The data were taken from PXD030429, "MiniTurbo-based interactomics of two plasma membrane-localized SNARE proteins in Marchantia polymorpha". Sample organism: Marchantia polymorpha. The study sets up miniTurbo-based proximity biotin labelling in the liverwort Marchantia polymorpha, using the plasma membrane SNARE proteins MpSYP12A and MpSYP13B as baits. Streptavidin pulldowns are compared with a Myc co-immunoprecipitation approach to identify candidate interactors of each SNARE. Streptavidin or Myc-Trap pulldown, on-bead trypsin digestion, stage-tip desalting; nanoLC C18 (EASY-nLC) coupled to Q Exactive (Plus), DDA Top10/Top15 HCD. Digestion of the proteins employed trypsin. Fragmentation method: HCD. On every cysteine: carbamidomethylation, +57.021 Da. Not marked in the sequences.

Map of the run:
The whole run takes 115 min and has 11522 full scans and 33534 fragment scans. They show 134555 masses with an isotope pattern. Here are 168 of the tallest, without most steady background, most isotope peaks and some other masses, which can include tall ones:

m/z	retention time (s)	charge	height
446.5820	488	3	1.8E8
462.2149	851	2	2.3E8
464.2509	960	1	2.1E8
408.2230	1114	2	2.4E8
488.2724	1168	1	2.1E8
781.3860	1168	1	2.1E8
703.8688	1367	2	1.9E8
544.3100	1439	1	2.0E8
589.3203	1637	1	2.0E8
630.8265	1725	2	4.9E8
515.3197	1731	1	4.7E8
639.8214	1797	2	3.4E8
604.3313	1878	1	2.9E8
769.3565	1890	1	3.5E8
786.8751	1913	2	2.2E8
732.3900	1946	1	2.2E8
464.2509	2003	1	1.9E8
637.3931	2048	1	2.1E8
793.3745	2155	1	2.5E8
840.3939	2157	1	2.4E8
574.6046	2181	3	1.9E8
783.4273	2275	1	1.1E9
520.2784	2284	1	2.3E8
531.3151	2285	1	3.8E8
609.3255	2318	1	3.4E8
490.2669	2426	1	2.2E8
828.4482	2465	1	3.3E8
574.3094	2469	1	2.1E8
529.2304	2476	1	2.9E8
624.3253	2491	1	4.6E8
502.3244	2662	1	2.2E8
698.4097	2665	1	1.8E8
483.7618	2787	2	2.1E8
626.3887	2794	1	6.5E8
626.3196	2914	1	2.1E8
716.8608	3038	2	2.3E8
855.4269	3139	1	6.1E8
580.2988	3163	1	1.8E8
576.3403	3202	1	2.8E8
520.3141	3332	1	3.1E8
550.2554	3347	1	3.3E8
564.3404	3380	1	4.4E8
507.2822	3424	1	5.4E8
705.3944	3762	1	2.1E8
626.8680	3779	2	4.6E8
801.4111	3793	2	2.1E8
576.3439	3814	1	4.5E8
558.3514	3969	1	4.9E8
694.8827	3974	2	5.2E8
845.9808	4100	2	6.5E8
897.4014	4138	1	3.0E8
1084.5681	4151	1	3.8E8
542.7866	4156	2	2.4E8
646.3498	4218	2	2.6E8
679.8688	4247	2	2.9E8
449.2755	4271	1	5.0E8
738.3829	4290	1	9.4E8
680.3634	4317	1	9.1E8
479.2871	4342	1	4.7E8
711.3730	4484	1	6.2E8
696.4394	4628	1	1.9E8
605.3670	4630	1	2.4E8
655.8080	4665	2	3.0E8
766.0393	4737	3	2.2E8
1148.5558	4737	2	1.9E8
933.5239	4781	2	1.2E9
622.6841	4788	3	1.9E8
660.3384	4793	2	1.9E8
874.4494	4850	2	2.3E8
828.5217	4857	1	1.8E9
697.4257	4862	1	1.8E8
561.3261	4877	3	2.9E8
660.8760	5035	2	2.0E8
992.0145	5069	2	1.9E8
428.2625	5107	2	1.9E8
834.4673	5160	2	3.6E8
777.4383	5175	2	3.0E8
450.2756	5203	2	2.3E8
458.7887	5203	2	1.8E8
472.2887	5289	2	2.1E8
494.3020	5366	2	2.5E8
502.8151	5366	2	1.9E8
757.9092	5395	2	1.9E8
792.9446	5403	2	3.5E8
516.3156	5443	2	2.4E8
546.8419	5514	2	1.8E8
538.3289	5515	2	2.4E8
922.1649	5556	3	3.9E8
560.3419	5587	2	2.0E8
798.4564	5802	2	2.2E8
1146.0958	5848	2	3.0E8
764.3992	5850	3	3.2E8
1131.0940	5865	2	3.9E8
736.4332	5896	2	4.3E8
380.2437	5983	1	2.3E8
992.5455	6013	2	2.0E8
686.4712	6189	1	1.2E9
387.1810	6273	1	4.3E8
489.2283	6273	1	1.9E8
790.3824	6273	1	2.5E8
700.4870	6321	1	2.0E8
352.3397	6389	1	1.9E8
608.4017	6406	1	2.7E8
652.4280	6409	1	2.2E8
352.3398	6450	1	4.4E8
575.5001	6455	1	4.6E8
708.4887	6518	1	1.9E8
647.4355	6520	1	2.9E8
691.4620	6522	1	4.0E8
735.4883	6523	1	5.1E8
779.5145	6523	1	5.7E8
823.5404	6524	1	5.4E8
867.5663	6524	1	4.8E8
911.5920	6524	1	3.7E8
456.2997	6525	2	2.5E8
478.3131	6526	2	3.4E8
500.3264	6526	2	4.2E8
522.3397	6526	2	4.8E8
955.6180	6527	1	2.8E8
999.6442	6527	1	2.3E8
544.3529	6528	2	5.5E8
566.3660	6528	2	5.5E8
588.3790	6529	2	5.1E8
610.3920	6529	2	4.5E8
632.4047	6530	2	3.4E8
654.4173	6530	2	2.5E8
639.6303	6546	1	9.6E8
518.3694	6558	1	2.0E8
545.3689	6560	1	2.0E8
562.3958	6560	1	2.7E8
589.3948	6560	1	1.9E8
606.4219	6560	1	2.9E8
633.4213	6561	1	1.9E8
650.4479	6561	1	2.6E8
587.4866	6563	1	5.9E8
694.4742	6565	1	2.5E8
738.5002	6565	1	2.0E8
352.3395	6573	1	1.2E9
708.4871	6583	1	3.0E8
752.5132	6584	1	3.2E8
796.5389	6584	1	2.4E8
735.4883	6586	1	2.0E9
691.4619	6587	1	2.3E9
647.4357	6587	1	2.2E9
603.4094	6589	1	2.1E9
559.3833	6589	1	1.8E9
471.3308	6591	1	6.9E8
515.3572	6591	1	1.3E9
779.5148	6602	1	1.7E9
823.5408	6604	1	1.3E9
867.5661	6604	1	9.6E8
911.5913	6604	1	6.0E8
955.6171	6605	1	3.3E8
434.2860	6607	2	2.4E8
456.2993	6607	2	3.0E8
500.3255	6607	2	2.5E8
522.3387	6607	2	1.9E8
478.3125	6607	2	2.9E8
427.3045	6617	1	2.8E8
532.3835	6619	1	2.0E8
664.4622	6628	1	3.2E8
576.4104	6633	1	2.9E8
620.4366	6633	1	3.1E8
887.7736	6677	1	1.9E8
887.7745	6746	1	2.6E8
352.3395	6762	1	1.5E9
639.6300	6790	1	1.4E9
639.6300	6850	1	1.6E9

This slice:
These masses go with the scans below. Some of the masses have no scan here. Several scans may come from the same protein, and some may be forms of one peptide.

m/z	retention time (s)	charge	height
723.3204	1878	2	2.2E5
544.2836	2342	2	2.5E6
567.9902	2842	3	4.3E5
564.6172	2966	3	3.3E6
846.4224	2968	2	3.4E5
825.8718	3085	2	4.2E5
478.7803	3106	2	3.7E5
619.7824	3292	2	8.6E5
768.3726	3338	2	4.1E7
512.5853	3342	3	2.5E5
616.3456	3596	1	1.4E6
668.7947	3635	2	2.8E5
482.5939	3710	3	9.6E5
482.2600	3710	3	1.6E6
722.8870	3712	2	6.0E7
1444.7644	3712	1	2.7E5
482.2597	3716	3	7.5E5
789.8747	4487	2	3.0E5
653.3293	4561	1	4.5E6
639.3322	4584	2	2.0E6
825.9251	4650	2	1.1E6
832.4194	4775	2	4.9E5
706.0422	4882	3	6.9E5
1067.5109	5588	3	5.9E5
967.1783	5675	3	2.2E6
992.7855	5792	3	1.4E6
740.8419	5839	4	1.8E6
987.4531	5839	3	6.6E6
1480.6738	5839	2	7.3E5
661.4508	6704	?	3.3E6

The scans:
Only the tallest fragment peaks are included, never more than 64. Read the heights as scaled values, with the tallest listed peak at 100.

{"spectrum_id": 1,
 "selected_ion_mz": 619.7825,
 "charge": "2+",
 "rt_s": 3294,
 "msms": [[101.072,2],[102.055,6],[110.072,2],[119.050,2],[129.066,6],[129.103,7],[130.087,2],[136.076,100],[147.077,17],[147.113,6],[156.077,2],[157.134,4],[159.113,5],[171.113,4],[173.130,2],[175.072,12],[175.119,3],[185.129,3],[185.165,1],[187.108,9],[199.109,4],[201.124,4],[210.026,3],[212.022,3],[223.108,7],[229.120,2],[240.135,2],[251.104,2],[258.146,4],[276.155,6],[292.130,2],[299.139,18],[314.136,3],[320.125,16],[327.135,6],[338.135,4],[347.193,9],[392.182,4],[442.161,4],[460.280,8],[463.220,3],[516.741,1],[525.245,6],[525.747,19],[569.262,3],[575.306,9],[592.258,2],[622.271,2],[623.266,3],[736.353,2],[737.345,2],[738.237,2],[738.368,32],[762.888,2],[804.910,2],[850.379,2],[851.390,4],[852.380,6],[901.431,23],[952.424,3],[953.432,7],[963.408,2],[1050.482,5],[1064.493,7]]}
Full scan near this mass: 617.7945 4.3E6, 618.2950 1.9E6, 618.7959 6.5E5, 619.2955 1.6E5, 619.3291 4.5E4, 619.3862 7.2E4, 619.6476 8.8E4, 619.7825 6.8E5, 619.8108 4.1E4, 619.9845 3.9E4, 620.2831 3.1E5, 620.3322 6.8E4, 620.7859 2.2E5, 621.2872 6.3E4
Candidate: SSYYYDLAEK (99%)
Labelled peaks:
mz,ion
147.113,y1
276.155,y2
347.193,y3
460.280,y4
575.306,y5
738.368,y6
901.431,y7
1064.493,y8
175.072,b2
338.135,b3
963.408,b8
129.103,y1-H2O
130.087,y1-NH3
258.146,y2-H2O
320.125,b3-H2O
147.077,a2
157.134,internal-LA-CO
185.129,internal-LA
201.124,internal-DL-CO
223.108,internal-SY-CO
229.120,internal-DL
251.104,internal-SY
299.139,internal-YY-CO
327.135,internal-YY
392.182,internal-YDL
442.161,internal-YYD
463.220,internal-YDLA
102.055,E immonium
136.076,Y immonium

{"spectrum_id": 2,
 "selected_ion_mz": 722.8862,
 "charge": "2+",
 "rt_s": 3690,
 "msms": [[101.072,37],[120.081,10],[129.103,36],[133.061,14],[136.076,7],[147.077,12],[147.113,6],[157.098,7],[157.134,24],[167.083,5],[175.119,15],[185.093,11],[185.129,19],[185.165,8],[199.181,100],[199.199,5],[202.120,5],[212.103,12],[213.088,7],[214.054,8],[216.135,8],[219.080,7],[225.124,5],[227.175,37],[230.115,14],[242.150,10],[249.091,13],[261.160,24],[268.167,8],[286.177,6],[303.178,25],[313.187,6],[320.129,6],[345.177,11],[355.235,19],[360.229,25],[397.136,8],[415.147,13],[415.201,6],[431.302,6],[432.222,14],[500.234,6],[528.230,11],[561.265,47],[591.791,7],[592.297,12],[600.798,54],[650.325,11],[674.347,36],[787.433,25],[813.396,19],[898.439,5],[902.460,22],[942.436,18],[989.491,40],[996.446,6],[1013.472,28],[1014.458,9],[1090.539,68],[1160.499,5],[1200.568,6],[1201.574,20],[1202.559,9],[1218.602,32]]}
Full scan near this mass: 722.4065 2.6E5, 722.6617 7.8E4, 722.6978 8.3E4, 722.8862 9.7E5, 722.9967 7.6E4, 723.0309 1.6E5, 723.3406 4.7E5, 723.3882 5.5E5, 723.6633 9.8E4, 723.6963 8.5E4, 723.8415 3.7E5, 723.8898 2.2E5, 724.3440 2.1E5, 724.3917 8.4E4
Candidate: LIQTSDLIEEQR (99%)
Labelled peaks:
mz,ion
175.119,y1
303.178,y2
432.222,y3
561.265,y4
674.347,y5
787.433,y6
902.460,y7
989.491,y8
1090.539,y9
1218.602,y10
227.175,b2
355.235,b3
1201.574,y10-NH3
600.798,y10-H2O++
199.181,a2
202.120,internal-QT-CO
212.103,internal-QT-H2O
230.115,internal-QT
242.150,internal-IQ
500.234,internal-IEEQ
101.072,Q immonium

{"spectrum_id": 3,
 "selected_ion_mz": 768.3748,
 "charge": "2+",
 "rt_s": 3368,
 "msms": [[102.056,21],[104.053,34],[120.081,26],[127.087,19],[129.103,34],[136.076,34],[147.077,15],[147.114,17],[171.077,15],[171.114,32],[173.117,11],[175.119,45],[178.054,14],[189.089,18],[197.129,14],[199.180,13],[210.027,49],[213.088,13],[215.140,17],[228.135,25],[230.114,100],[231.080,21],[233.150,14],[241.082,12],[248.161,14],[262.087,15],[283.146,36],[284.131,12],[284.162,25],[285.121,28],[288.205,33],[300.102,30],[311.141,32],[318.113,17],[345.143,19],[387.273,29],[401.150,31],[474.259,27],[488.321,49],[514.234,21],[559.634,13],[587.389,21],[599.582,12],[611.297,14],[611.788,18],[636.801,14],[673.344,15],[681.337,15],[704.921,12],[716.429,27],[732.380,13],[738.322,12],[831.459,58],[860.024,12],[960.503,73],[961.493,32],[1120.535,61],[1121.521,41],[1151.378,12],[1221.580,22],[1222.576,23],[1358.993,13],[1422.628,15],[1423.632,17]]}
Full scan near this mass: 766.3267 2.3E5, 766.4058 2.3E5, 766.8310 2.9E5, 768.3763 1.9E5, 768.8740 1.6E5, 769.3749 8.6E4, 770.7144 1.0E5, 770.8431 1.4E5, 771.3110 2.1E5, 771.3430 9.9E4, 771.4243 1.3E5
Candidate: IGGSTCEDEVTVLR (99%)
Labelled peaks:
mz,ion
175.119,y1
288.205,y2
387.273,y3
488.321,y4
587.389,y5
716.429,y6
831.459,y7
960.503,y8
1120.535,y9
1221.580,y10
611.297,y10++
171.114,b2
228.135,b3
102.056,E immonium
1222.576,y10 13C

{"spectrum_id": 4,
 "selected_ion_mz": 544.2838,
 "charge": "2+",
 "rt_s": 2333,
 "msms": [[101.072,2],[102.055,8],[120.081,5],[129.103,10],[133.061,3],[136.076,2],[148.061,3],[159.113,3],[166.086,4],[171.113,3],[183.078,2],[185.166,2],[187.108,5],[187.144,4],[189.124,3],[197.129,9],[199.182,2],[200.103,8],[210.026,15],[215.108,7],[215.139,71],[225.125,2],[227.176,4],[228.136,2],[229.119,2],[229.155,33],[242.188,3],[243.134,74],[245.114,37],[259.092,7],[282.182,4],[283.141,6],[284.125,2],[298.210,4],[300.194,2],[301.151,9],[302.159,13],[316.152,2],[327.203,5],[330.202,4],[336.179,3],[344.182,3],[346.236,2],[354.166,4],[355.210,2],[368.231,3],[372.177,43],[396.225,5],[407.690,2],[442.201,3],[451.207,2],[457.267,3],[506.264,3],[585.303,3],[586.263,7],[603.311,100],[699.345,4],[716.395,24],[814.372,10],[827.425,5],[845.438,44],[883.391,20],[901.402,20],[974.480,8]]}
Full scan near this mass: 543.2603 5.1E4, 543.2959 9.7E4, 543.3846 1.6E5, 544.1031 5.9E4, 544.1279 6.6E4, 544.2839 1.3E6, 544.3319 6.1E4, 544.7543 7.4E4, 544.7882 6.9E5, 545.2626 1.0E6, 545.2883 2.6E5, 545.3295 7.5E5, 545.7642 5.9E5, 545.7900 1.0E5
Candidate: LEELPTRTE (99%)
Labelled peaks:
mz,ion
148.061,y1
603.311,y5
302.159,y5++
716.395,y6
845.438,y7
974.480,y8
243.134,b2
372.177,b3
585.303,y5-H2O
827.425,y7-H2O
225.125,b2-H2O
354.166,b3-H2O
215.139,a2
344.182,a3
259.092,internal-EE
355.210,internal-PTR
102.055,E immonium

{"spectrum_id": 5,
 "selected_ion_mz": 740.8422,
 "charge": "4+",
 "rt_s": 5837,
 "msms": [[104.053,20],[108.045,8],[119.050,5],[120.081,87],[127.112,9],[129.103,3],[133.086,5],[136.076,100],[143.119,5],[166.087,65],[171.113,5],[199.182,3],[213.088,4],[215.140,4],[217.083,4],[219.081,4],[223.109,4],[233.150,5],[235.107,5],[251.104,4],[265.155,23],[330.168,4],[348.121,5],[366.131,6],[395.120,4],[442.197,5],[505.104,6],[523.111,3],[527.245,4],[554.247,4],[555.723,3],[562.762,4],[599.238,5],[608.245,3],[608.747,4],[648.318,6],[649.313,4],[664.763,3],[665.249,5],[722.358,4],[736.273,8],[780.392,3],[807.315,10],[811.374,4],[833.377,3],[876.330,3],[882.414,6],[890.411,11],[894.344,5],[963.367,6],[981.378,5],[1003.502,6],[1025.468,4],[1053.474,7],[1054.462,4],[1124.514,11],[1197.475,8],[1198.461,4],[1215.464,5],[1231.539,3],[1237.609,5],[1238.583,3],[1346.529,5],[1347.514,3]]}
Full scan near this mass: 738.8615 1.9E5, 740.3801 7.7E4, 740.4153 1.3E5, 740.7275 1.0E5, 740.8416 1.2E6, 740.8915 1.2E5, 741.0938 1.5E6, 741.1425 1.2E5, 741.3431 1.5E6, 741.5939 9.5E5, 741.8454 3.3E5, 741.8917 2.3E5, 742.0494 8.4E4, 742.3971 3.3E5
Candidate: YSDPDSAASSFSMLLGNAPHLDGQYAVF (90%)
Labelled peaks:
mz,ion
166.087,y1
265.155,y2
251.104,b2
366.131,b3
665.249,b6
736.273,b7
807.315,b8
894.344,b9
981.378,b10
1215.464,b12
1346.529,b13
1231.539,b24++
348.121,b3-H2O
876.330,b9-H2O
963.367,b10-H2O
1197.475,b12-H2O
223.109,a2
143.119,internal-LG-CO
171.113,internal-LG
213.088,internal-DP
219.081,internal-SM
235.107,internal-SF
442.197,internal-PDSAA
104.053,M immonium
120.081,F immonium
136.076,Y immonium

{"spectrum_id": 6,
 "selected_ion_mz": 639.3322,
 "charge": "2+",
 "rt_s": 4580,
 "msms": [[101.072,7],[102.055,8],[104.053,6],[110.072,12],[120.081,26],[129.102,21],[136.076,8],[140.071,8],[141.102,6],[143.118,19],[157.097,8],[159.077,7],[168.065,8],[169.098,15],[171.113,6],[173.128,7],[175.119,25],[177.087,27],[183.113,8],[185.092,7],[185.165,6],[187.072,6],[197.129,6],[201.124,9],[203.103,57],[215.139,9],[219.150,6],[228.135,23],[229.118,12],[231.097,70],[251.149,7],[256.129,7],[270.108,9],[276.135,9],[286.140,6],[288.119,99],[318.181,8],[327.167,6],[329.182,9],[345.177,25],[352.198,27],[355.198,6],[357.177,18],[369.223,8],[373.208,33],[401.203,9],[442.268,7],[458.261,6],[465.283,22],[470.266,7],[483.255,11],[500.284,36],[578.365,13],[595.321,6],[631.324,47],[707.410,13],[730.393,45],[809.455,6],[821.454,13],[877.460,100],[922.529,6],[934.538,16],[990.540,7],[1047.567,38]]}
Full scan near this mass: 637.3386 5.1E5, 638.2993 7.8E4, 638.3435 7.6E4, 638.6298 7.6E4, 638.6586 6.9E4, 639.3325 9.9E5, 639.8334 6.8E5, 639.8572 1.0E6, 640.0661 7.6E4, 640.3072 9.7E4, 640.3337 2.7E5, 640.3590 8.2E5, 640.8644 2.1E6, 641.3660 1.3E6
Candidate: TEGIFVMPVER (99%)
Labelled peaks:
mz,ion
175.119,y1
500.284,y4
631.324,y5
730.393,y6
877.460,y7
990.540,y8
1047.567,y9
231.097,b2
288.119,b3
401.203,b4
483.255,y4-NH3
270.108,b3-H2O
203.103,a2
373.208,a4
143.118,internal-GI-CO
159.077,internal-EG-CO
171.113,internal-GI
187.072,internal-EG
197.129,internal-PV
201.124,internal-VE-CO
229.118,internal-VE
318.181,internal-GIF
102.055,E immonium
104.053,M immonium
120.081,F immonium

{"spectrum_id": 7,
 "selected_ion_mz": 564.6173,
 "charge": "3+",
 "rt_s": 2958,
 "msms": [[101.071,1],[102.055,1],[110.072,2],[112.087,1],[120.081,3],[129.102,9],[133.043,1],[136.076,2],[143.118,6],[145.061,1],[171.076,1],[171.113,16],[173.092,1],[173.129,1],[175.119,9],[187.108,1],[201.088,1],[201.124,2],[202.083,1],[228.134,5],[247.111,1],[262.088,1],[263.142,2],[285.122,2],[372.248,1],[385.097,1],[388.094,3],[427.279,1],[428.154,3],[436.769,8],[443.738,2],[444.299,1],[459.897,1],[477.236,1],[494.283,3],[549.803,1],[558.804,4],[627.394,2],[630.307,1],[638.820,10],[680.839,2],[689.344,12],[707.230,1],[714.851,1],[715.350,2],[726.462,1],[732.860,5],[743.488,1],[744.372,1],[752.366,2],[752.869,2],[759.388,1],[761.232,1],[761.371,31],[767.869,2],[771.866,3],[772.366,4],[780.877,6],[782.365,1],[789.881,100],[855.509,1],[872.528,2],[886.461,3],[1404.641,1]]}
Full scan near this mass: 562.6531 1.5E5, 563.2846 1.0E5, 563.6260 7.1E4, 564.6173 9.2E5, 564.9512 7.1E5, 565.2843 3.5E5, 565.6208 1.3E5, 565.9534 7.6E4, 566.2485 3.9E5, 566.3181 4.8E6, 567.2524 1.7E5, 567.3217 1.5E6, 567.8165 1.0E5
Relative to scan 3, this peptide measures about 156.10 Da heavier. Shared peaks include scan 3's b2, b3 and y1. Moved by the same mass, divided by the ion's charge: that scan's y5 to 743.488 (y6 here), y6 to 872.528 (y7 here), y10++ to 689.344 (y11++ here).
Candidate: IGGSTCEDEVTVLRR (99%)
Labelled peaks:
mz,ion
175.119,y1
743.488,y6
372.248,y6++
872.528,y7
436.769,y7++
494.283,y8++
558.804,y9++
638.820,y10++
689.344,y11++
732.860,y12++
761.371,y13++
789.881,y14++
171.113,b2
228.134,b3
427.279,y3-NH3
627.394,y5-NH3
726.462,y6-NH3
855.509,y7-NH3
549.803,y9-H2O++
630.307,y10-NH3++
752.366,y13-H2O++
780.877,y14-H2O++
143.118,a2
145.061,internal-GS
173.129,internal-VT-CO
201.124,internal-VT
202.083,internal-GGS
262.088,internal-TC
102.055,E immonium
112.087,R-NH3 immonium
133.043,C(cam) immonium
752.869,y13-H2O++ 13C

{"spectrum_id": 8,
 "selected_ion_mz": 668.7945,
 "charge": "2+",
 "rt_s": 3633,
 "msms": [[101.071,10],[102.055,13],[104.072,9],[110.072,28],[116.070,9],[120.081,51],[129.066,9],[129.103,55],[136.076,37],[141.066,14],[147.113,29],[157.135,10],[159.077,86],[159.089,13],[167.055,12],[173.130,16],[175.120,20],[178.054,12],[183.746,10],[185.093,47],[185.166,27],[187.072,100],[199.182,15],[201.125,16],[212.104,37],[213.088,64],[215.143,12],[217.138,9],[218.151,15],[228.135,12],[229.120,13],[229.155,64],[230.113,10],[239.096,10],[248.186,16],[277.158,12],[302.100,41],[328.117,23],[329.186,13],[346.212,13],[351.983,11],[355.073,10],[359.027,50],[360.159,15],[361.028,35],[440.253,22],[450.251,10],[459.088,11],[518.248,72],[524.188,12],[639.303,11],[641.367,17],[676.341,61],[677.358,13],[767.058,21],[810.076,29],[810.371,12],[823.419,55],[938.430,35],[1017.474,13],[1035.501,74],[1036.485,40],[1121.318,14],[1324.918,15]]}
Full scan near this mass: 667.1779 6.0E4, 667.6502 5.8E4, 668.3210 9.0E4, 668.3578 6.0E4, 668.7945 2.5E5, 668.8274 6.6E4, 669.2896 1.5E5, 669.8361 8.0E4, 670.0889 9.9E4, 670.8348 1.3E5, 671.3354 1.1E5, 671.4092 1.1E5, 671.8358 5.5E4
Candidate: DADPDFGSWQAK (99%)
Labelled peaks:
mz,ion
147.113,y1
218.151,y2
346.212,y3
676.341,y6
823.419,y7
938.430,y8
1035.501,y9
518.248,y9++
187.072,b2
302.100,b3
129.103,y1-H2O
201.125,y2-NH3
329.186,y3-NH3
1017.474,y9-H2O
159.077,a2
185.093,internal-DP-CO
213.088,internal-DP
328.117,internal-DPD
360.159,internal-PDF
101.071,Q immonium
120.081,F immonium
159.089,W immonium

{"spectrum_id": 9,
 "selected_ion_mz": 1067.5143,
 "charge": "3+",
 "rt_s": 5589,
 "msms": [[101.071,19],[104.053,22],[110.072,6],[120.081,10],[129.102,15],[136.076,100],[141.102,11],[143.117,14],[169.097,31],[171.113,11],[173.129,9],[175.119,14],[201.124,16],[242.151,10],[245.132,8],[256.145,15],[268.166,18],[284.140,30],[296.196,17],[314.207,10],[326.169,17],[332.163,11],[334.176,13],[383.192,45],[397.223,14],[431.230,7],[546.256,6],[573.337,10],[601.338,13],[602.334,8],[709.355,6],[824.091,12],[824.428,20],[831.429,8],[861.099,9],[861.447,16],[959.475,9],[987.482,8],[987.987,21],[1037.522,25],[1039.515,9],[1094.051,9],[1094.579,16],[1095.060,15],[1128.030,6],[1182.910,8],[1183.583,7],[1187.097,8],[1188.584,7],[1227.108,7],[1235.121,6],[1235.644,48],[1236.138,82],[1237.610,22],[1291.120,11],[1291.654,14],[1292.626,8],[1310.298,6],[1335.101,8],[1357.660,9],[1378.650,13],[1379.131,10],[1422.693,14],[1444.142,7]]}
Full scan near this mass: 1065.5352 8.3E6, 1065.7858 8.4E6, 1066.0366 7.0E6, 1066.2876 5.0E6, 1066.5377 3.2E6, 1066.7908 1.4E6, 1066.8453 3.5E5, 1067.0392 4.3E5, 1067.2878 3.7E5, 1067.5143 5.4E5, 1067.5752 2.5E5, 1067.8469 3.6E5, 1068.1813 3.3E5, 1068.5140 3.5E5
Candidate: ISIMSSYYYDLAEKIGGSTCEDEVTVLR with an M+1 precursor (60%)
Labelled peaks:
mz,ion
175.119,y1
1291.120,y22++
201.124,b2
314.207,b3
296.196,b3-H2O
173.129,a2
332.163,internal-SIM
104.053,M immonium
136.076,Y immonium

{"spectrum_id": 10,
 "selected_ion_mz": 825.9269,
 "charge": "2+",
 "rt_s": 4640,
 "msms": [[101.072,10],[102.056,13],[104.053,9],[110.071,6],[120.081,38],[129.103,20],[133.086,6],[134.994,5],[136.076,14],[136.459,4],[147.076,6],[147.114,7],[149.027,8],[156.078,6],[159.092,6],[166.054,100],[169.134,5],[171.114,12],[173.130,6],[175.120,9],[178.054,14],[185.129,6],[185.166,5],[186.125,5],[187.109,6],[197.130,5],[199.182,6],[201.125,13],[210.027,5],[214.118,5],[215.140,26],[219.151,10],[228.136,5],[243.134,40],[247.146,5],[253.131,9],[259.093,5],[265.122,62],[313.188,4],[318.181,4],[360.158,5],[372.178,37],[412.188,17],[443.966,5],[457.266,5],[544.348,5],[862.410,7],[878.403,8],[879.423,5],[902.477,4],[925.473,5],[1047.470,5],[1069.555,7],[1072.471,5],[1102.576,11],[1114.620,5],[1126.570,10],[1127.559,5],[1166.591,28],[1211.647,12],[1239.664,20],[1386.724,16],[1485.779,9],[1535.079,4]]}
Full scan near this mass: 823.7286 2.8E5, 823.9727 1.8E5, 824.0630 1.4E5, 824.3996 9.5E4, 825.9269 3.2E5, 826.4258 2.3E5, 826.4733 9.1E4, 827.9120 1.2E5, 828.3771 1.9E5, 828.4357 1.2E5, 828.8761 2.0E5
Against scan 4, the neutral mass is about 563.29 Da heavier. The peaks in common include that scan's b2 and b3. Shifted by that mass: that scan's y5 to 1166.591 (y10 here).
Candidate: LEELPTRTEGIFVM[Oxidation] (99%)
Labelled peaks:
mz,ion
166.054,y1
265.122,y2
412.188,y3
1166.591,y10
243.134,b2
372.178,b3
1069.555,b9
1126.570,b10
1239.664,b11
1386.724,b12
201.125,y2-CH4SO
215.140,a2
171.114,internal-GI
219.151,internal-FV-CO
247.146,internal-FV
259.093,internal-EE
318.181,internal-GIF
102.056,E immonium
104.053,M immonium
120.081,F immonium

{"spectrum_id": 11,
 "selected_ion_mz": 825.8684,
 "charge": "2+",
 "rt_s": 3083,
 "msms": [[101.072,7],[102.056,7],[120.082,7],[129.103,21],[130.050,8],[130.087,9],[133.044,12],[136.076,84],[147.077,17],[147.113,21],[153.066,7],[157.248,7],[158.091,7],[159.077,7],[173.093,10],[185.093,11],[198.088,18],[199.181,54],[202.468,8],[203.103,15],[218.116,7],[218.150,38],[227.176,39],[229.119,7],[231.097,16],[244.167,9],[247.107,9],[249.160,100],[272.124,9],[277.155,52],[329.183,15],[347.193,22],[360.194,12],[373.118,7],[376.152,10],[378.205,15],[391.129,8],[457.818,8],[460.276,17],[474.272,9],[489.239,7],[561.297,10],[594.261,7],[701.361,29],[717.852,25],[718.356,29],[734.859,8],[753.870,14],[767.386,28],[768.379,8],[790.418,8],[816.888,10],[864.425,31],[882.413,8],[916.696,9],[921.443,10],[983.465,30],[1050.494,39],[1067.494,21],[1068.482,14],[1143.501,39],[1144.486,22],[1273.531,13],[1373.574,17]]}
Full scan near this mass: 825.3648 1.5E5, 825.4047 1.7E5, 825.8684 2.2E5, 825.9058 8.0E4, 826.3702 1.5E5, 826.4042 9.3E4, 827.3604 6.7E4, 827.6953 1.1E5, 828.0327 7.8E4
Candidate: LYTECTDGSYIEAK with an M+1 precursor (90%)
Labelled peaks:
mz,ion
147.113,y1
218.150,y2
347.193,y3
460.276,y4
767.386,y7
882.413,y8
983.465,y9
1143.501,y10
1373.574,y12
277.155,b2
378.205,b3
129.103,y1-H2O
130.087,y1-NH3
329.183,y3-H2O
864.425,y8-H2O
360.194,b3-H2O
489.239,b4-H2O
249.160,a2
203.103,internal-TE-CO
231.097,internal-TE
373.118,internal-TEC-H2O
391.129,internal-TEC
102.056,E immonium
133.044,C(cam) immonium
136.076,Y immonium

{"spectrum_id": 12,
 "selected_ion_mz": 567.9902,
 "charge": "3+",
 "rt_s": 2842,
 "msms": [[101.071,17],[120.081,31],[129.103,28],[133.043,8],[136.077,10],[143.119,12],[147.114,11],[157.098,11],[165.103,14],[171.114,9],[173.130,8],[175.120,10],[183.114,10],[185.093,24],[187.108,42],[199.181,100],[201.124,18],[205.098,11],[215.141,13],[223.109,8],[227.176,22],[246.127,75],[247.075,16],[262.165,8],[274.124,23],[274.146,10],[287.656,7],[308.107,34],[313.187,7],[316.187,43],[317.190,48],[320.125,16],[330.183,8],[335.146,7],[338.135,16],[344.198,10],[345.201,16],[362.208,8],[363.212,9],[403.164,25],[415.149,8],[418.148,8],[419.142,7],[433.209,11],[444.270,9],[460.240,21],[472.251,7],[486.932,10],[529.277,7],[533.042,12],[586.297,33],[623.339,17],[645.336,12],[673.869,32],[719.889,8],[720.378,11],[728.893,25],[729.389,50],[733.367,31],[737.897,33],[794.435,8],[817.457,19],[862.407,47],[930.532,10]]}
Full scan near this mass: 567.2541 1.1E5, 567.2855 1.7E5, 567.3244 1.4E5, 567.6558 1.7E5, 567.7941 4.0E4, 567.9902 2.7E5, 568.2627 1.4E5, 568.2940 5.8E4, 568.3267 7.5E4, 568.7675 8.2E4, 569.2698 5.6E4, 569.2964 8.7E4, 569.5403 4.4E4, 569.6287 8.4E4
Candidate: LIQTSDLIEEQRKK with an M+1 precursor (99%)
Labelled peaks:
mz,ion
147.114,y1
817.457,y6
930.532,y7
623.339,y10++
673.869,y11++
737.897,y12++
794.435,y13++
227.176,b2
129.103,y1-H2O
728.893,y12-H2O++
729.389,y12-NH3++
199.181,a2
101.071,Q immonium

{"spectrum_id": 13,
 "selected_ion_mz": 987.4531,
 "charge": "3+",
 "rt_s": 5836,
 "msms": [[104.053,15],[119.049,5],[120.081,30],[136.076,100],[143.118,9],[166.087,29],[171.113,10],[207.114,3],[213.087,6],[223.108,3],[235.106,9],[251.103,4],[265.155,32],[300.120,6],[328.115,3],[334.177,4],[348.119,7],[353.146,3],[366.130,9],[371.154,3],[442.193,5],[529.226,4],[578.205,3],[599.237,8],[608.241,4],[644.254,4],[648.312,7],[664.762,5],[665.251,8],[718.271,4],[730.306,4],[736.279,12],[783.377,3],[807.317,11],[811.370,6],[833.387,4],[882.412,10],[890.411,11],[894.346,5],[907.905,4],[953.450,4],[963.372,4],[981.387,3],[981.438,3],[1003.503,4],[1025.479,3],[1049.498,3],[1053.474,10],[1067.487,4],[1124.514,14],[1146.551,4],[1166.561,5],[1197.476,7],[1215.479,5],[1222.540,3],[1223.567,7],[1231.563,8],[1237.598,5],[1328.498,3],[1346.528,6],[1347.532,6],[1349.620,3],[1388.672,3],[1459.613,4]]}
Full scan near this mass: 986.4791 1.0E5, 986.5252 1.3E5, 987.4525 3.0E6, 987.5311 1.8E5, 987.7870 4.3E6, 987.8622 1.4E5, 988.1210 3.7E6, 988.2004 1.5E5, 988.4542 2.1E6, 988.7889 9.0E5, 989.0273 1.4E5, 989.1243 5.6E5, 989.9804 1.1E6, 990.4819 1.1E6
Same neutral mass as scan 5, at another charge and at about the same time. Shared peaks include that scan's b8, b9, b10, b12, b13, b24++, y1 and y2.
Candidate: YSDPDSAASSFSMLLGNAPHLDGQYAVF (99%)
Labelled peaks:
mz,ion
166.087,y1
265.155,y2
1049.498,y9
1146.551,y10
1388.672,y13
251.103,b2
366.130,b3
578.205,b5
665.251,b6
736.279,b7
807.317,b8
894.346,b9
981.387,b10
1215.479,b12
1346.528,b13
1459.613,b14
1231.563,b24++
1025.479,y19-NH3++
348.119,b3-H2O
718.271,b7-H2O
963.372,b10-H2O
1197.476,b12-H2O
1328.498,b13-H2O
1222.540,b24-H2O++
223.108,a2
981.438,precursor-H2O+++
143.118,internal-LG-CO
171.113,internal-LG
207.114,internal-SF-CO
213.087,internal-DP
235.106,internal-SF
300.120,internal-SDP
328.115,internal-DPD
334.177,internal-YAV
371.154,internal-PDSA
442.193,internal-PDSAA
529.226,internal-PDSAAS
648.312,internal-PHLDGQ
104.053,M immonium
120.081,F immonium
136.076,Y immonium
1347.532,b13 13C

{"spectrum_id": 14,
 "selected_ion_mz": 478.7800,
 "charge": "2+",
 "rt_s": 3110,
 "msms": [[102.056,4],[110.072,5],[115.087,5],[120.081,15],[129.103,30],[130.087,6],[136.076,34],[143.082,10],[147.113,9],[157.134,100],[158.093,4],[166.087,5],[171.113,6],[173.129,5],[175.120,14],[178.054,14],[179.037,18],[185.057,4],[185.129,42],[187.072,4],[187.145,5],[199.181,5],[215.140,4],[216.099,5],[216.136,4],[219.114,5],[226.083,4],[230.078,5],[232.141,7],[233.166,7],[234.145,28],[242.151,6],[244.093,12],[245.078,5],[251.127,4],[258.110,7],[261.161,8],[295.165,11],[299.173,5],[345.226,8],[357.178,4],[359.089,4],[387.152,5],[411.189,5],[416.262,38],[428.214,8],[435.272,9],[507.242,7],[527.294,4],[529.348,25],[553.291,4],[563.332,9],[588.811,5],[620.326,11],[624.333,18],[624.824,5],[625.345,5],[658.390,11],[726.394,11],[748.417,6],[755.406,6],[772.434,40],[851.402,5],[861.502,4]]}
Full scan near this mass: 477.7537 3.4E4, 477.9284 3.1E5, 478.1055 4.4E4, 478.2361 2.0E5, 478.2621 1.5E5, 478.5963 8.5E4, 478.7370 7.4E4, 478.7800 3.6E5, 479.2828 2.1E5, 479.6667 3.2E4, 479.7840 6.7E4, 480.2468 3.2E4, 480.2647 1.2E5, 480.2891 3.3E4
Candidate: ALNEIALGR (99%)
Labelled peaks:
mz,ion
175.120,y1
232.141,y2
345.226,y3
416.262,y4
529.348,y5
658.390,y6
772.434,y7
185.129,b2
299.173,b3
428.214,b4
158.093,y1-NH3
755.406,y7-NH3
411.189,b4-NH3
157.134,a2
171.113,internal-LG
216.099,internal-NE-CO
226.083,internal-NE-H2O
242.151,internal-ALG
244.093,internal-NE
357.178,internal-LNE
102.056,E immonium

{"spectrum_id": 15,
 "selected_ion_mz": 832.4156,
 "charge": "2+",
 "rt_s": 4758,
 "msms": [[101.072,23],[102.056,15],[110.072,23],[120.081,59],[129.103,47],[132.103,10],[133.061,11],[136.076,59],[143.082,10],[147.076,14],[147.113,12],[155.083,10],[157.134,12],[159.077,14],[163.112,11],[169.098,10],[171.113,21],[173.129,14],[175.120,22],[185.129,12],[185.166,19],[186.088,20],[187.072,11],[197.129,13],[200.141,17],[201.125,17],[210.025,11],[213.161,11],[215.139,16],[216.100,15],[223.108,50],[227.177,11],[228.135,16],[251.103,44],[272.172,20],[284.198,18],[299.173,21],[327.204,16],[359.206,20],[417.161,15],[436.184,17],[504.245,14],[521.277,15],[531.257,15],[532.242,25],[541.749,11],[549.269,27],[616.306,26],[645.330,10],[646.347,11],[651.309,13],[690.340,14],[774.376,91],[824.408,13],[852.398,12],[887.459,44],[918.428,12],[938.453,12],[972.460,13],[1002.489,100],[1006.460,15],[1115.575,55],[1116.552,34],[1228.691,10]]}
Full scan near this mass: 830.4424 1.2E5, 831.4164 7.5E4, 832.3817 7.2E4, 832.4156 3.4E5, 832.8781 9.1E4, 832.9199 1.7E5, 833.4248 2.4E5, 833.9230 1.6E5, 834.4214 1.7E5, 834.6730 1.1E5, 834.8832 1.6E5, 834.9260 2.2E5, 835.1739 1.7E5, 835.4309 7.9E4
Candidate: SYANLLDLGTGAESPR (99%)
Labelled peaks:
mz,ion
175.120,y1
272.172,y2
359.206,y3
616.306,y6
774.376,y8
887.459,y9
1002.489,y10
1115.575,y11
251.103,b2
436.184,b4
549.269,b5
531.257,b5-H2O
532.242,b5-NH3
645.330,b6-NH3
223.108,a2
521.277,a5
159.077,internal-GT
171.113,internal-LG
186.088,internal-AN
200.141,internal-NL-CO
216.100,internal-GTG
227.177,internal-LL
228.135,internal-NL
299.173,internal-ANL
102.056,E immonium
136.076,Y immonium

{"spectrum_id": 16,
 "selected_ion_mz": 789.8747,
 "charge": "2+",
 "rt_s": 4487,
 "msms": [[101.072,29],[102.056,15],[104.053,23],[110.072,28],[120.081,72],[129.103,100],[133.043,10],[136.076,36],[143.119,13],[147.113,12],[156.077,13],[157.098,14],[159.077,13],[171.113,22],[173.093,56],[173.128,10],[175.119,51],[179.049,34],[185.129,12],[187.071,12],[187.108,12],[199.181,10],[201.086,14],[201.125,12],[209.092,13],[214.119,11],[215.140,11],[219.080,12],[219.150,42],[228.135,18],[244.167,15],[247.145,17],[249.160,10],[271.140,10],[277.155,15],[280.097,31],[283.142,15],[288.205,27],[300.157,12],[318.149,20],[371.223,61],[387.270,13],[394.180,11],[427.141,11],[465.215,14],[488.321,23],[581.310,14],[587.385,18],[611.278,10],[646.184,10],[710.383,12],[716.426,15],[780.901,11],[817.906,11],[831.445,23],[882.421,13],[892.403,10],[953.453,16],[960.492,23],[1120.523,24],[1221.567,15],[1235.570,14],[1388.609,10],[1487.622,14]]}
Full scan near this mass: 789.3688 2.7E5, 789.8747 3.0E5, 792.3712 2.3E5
Relative to scan 3, this peptide measures about 43.00 Da heavier. Recurring here: scan 3's y3, y4, y5, y6, y7, y8, y9 and y10. Moved by the same mass: that scan's b2 to 214.119, b3 to 271.140.
Candidate: [Carbamyl]-IGGSTCEDEVTVLR (85%)
Labelled peaks:
mz,ion
175.119,y1
288.205,y2
387.270,y3
488.321,y4
587.385,y5
716.426,y6
831.445,y7
960.492,y8
1120.523,y9
1221.567,y10
157.098,b1
214.119,b2
271.140,b3
129.103,a1
102.056,E immonium
133.043,C(cam) immonium

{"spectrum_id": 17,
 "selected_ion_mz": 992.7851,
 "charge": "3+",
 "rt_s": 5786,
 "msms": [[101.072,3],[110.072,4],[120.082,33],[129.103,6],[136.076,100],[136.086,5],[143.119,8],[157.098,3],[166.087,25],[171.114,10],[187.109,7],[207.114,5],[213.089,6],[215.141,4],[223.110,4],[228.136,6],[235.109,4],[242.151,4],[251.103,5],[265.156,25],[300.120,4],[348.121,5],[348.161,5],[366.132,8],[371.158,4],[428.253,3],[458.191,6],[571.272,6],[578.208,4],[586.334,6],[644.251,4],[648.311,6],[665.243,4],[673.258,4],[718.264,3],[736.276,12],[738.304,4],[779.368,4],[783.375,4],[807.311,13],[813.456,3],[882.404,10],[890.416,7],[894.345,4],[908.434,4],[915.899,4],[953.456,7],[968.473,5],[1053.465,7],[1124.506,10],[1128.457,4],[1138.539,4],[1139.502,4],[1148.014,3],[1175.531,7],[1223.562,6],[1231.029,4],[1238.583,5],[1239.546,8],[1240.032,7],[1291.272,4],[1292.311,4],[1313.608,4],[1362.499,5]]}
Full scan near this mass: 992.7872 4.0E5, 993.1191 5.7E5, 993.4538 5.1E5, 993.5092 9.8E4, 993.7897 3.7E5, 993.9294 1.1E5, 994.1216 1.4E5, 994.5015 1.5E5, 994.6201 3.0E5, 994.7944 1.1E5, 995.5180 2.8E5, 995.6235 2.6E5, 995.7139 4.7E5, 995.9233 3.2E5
Relative to scan 5, this peptide measures about 15.99 Da heavier. Shared peaks include that scan's b2, b3, b6, b7, b8, b9, y1 and y2. Shifted by that mass, divided by the ion's charge: that scan's b13 to 1362.499, b24++ to 1239.546.
Candidate: YSDPDSAASSFSM[Oxidation]LLGNAPHLDGQYAVF (90%)
Labelled peaks:
mz,ion
166.087,y1
265.156,y2
251.103,b2
366.132,b3
578.208,b5
665.243,b6
736.276,b7
807.311,b8
894.345,b9
1128.457,b11
1362.499,b13
1175.531,b23++
1239.546,b24++
1313.608,y12-H2O
348.121,b3-H2O
718.264,b7-H2O
1231.029,b24-NH3++
223.110,a2
143.119,internal-LG-CO
171.114,internal-LG
207.114,internal-SF-CO
213.089,internal-DP
235.109,internal-SF
300.120,internal-SDP
348.161,internal-SM[Oxidation]L
371.158,internal-PDSA
648.311,internal-PHLDGQ
101.072,Q immonium
110.072,H immonium
120.082,F immonium
136.076,Y immonium

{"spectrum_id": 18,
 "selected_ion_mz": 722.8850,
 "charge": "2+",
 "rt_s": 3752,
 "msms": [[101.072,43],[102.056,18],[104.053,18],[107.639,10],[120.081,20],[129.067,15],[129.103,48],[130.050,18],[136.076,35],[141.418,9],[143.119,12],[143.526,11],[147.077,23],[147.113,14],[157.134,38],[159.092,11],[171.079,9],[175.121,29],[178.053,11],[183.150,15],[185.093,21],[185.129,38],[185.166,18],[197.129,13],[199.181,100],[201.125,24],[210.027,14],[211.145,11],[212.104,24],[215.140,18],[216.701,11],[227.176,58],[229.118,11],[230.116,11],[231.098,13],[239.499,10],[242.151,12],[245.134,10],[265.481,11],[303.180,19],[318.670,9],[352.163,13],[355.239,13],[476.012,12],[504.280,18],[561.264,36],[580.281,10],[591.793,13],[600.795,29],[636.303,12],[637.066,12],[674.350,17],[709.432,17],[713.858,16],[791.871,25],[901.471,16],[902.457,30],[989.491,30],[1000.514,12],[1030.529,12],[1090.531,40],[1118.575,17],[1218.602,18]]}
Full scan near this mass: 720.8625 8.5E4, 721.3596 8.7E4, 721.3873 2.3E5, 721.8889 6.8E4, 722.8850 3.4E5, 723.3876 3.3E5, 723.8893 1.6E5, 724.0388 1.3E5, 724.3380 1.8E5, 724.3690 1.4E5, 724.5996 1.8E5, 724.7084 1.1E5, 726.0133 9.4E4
The same precursor as scan 2. The peaks in common include that scan's y1, y2, y4, y5, y7, y8, y9 and y10.
Candidate: LIQTSDLIEEQR (99%)
Labelled peaks:
mz,ion
175.121,y1
303.180,y2
561.264,y4
674.350,y5
902.457,y7
989.491,y8
1090.531,y9
1218.602,y10
227.176,b2
355.239,b3
600.795,y10-H2O++
199.181,a2
101.072,Q immonium
102.056,E immonium

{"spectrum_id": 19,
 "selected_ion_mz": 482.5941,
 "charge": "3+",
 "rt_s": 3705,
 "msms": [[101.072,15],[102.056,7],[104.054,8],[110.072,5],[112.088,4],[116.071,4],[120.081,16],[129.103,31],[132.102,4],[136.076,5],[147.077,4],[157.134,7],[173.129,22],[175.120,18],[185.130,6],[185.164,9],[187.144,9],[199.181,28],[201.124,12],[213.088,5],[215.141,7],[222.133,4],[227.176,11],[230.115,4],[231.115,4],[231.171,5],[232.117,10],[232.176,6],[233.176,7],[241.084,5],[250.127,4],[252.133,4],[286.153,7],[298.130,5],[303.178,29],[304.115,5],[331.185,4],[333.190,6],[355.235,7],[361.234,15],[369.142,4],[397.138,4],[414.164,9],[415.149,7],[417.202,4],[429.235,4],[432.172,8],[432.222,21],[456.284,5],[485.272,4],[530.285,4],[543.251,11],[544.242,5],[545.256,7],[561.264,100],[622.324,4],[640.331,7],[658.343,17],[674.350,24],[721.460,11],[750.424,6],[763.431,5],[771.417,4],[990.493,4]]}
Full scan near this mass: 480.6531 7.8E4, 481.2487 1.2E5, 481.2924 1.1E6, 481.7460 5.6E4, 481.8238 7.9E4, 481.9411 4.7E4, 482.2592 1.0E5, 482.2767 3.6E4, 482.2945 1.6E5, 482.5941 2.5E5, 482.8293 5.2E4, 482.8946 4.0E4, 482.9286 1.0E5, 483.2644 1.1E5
Candidate: LIQTSDLIEEQR with an M+1 precursor (99%)
Labelled peaks:
mz,ion
175.120,y1
303.178,y2
432.222,y3
561.264,y4
674.350,y5
227.176,b2
355.235,b3
456.284,b4
658.343,b6
286.153,y2-NH3
543.251,y4-H2O
544.242,y4-NH3
640.331,b6-H2O
199.181,a2
230.115,internal-QT
304.115,internal-TSD
417.202,internal-TSDL
429.235,internal-SDLI
432.172,internal-QTSD
101.072,Q immonium
102.056,E immonium
112.088,R-NH3 immonium

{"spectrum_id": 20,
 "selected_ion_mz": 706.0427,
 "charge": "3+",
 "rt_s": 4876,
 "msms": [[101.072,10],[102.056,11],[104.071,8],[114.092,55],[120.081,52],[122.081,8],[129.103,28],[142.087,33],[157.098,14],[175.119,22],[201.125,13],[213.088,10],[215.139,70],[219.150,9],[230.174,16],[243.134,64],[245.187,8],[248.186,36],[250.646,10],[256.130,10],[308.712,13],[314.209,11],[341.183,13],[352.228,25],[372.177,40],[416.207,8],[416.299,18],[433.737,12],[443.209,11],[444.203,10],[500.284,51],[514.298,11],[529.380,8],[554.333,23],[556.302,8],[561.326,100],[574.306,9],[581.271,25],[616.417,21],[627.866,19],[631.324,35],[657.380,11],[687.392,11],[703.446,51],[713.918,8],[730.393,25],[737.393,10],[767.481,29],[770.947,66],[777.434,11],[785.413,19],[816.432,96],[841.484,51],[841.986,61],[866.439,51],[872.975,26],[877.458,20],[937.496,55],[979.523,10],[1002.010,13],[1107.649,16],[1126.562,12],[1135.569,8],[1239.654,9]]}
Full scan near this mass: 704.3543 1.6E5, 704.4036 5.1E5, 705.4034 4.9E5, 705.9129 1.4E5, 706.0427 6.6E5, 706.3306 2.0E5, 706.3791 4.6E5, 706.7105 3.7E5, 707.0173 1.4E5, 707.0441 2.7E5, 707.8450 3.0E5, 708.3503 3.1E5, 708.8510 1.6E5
Against scan 6, this peptide measures about 838.46 Da heavier. Shared peaks include that scan's y1, y4, y5, y6 and y7. Shifted by that mass: that scan's b4 to 1239.654 (b11 here).
Candidate: LEELPTRTEGIFVMPVER (99%)
Labelled peaks:
mz,ion
175.119,y1
500.284,y4
250.646,y4++
631.324,y5
730.393,y6
877.458,y7
816.432,y14++
872.975,y15++
937.496,y16++
1002.010,y17++
243.134,b2
372.177,b3
1239.654,b11
215.139,a2
102.056,E immonium
120.081,F immonium

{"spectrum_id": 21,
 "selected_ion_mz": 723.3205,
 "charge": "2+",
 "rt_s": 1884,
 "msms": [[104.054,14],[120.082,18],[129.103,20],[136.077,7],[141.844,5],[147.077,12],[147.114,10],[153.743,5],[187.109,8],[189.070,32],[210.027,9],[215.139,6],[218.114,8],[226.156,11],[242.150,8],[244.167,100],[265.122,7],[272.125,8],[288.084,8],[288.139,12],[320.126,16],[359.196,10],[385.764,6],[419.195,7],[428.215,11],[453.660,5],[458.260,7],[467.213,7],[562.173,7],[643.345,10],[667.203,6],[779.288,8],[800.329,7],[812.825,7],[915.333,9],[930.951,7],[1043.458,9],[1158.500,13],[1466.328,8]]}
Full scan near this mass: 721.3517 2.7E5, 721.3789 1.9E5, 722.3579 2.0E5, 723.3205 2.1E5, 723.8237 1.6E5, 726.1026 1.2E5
Candidate: MGVDGDNNNAVDPK (99%)
Labelled peaks:
mz,ion
147.114,y1
244.167,y2
359.196,y3
458.260,y4
643.345,y6
1043.458,y10
1158.500,y11
189.070,b2
288.139,b3
129.103,y1-H2O
226.156,y2-H2O
272.125,internal-GVD
288.084,internal-DGD
104.054,M immonium

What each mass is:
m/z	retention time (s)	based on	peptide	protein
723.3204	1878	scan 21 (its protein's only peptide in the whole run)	MGVDGDNNNAVDPK	Actin-related protein 4 (A0A176WKC8) (rests on one peptide)
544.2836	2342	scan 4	LEELPTRTE	PPIase cyclophilin-type domain-containing protein (A0AAF6BIN9)
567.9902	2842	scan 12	LIQTSDLIEEQRKK with an M+1 precursor	PPIase cyclophilin-type domain-containing protein (A0AAF6BIN9)
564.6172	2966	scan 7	IGGSTCEDEVTVLRR	PPIase cyclophilin-type domain-containing protein (A0AAF6BIN9)
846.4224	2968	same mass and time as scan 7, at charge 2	IGGSTCEDEVTVLRR	PPIase cyclophilin-type domain-containing protein (A0AAF6BIN9)
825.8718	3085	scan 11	LYTECTDGSYIEAK with an M+1 precursor	alpha,alpha-trehalose-phosphate synthase (UDP-forming) (A0A176WKJ3)
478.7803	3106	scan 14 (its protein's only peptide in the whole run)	ALNEIALGR	Uncharacterized protein (A0A176VL90) (rests on one peptide)
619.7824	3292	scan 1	SSYYYDLAEK	PPIase cyclophilin-type domain-containing protein (A0AAF6BIN9)
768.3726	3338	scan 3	IGGSTCEDEVTVLR	PPIase cyclophilin-type domain-containing protein (A0AAF6BIN9)
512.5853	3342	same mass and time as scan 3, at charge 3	IGGSTCEDEVTVLR	PPIase cyclophilin-type domain-containing protein (A0AAF6BIN9)
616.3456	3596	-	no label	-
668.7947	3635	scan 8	DADPDFGSWQAK	alpha,alpha-trehalose-phosphate synthase (UDP-forming) (A0A176WKJ3)
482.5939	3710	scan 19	LIQTSDLIEEQR with an M+1 precursor	PPIase cyclophilin-type domain-containing protein (A0AAF6BIN9)
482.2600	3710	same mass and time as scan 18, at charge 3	LIQTSDLIEEQR	PPIase cyclophilin-type domain-containing protein (A0AAF6BIN9)
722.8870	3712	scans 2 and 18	LIQTSDLIEEQR	PPIase cyclophilin-type domain-containing protein (A0AAF6BIN9)
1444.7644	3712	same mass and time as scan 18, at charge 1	LIQTSDLIEEQR	PPIase cyclophilin-type domain-containing protein (A0AAF6BIN9)
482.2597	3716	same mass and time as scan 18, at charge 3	LIQTSDLIEEQR	PPIase cyclophilin-type domain-containing protein (A0AAF6BIN9)
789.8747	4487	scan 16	[Carbamyl]-IGGSTCEDEVTVLR	PPIase cyclophilin-type domain-containing protein (A0AAF6BIN9)
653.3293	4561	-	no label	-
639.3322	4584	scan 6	TEGIFVMPVER	PPIase cyclophilin-type domain-containing protein (A0AAF6BIN9)
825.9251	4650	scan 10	LEELPTRTEGIFVM[Oxidation]	PPIase cyclophilin-type domain-containing protein (A0AAF6BIN9)
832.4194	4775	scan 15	SYANLLDLGTGAESPR	alpha,alpha-trehalose-phosphate synthase (UDP-forming) (A0A176WKJ3)
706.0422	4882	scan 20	LEELPTRTEGIFVMPVER	PPIase cyclophilin-type domain-containing protein (A0AAF6BIN9)
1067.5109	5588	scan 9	ISIMSSYYYDLAEKIGGSTCEDEVTVLR with an M+1 precursor (uncertain)	PPIase cyclophilin-type domain-containing protein (A0AAF6BIN9), if the peptide is right
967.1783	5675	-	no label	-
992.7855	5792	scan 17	YSDPDSAASSFSM[Oxidation]LLGNAPHLDGQYAVF	PPIase cyclophilin-type domain-containing protein (A0AAF6BIN9)
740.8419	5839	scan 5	YSDPDSAASSFSMLLGNAPHLDGQYAVF	PPIase cyclophilin-type domain-containing protein (A0AAF6BIN9)
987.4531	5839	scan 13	YSDPDSAASSFSMLLGNAPHLDGQYAVF	PPIase cyclophilin-type domain-containing protein (A0AAF6BIN9)
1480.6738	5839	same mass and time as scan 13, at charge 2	YSDPDSAASSFSMLLGNAPHLDGQYAVF	PPIase cyclophilin-type domain-containing protein (A0AAF6BIN9)
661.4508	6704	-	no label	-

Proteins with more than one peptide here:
- Scans 1, 2, 3, 4, 5, 6, 7, 10, 12, 13, 16, 17, 18, 19 and 20: 10 peptides of PPIase cyclophilin-type domain-containing protein (Mp_5g15470, A0AAF6BIN9). These scans cover residues 132-159, 172-189, 194-218 and 220-233 of its 237 residues. Scan 9 may belong here too.
- Scans 8, 11 and 15: 3 peptides of alpha,alpha-trehalose-phosphate synthase (UDP-forming) (AXG93_2852s1030, A0A176WKJ3). These scans cover residues 5-20, 686-699 and 709-720 of its 886 residues.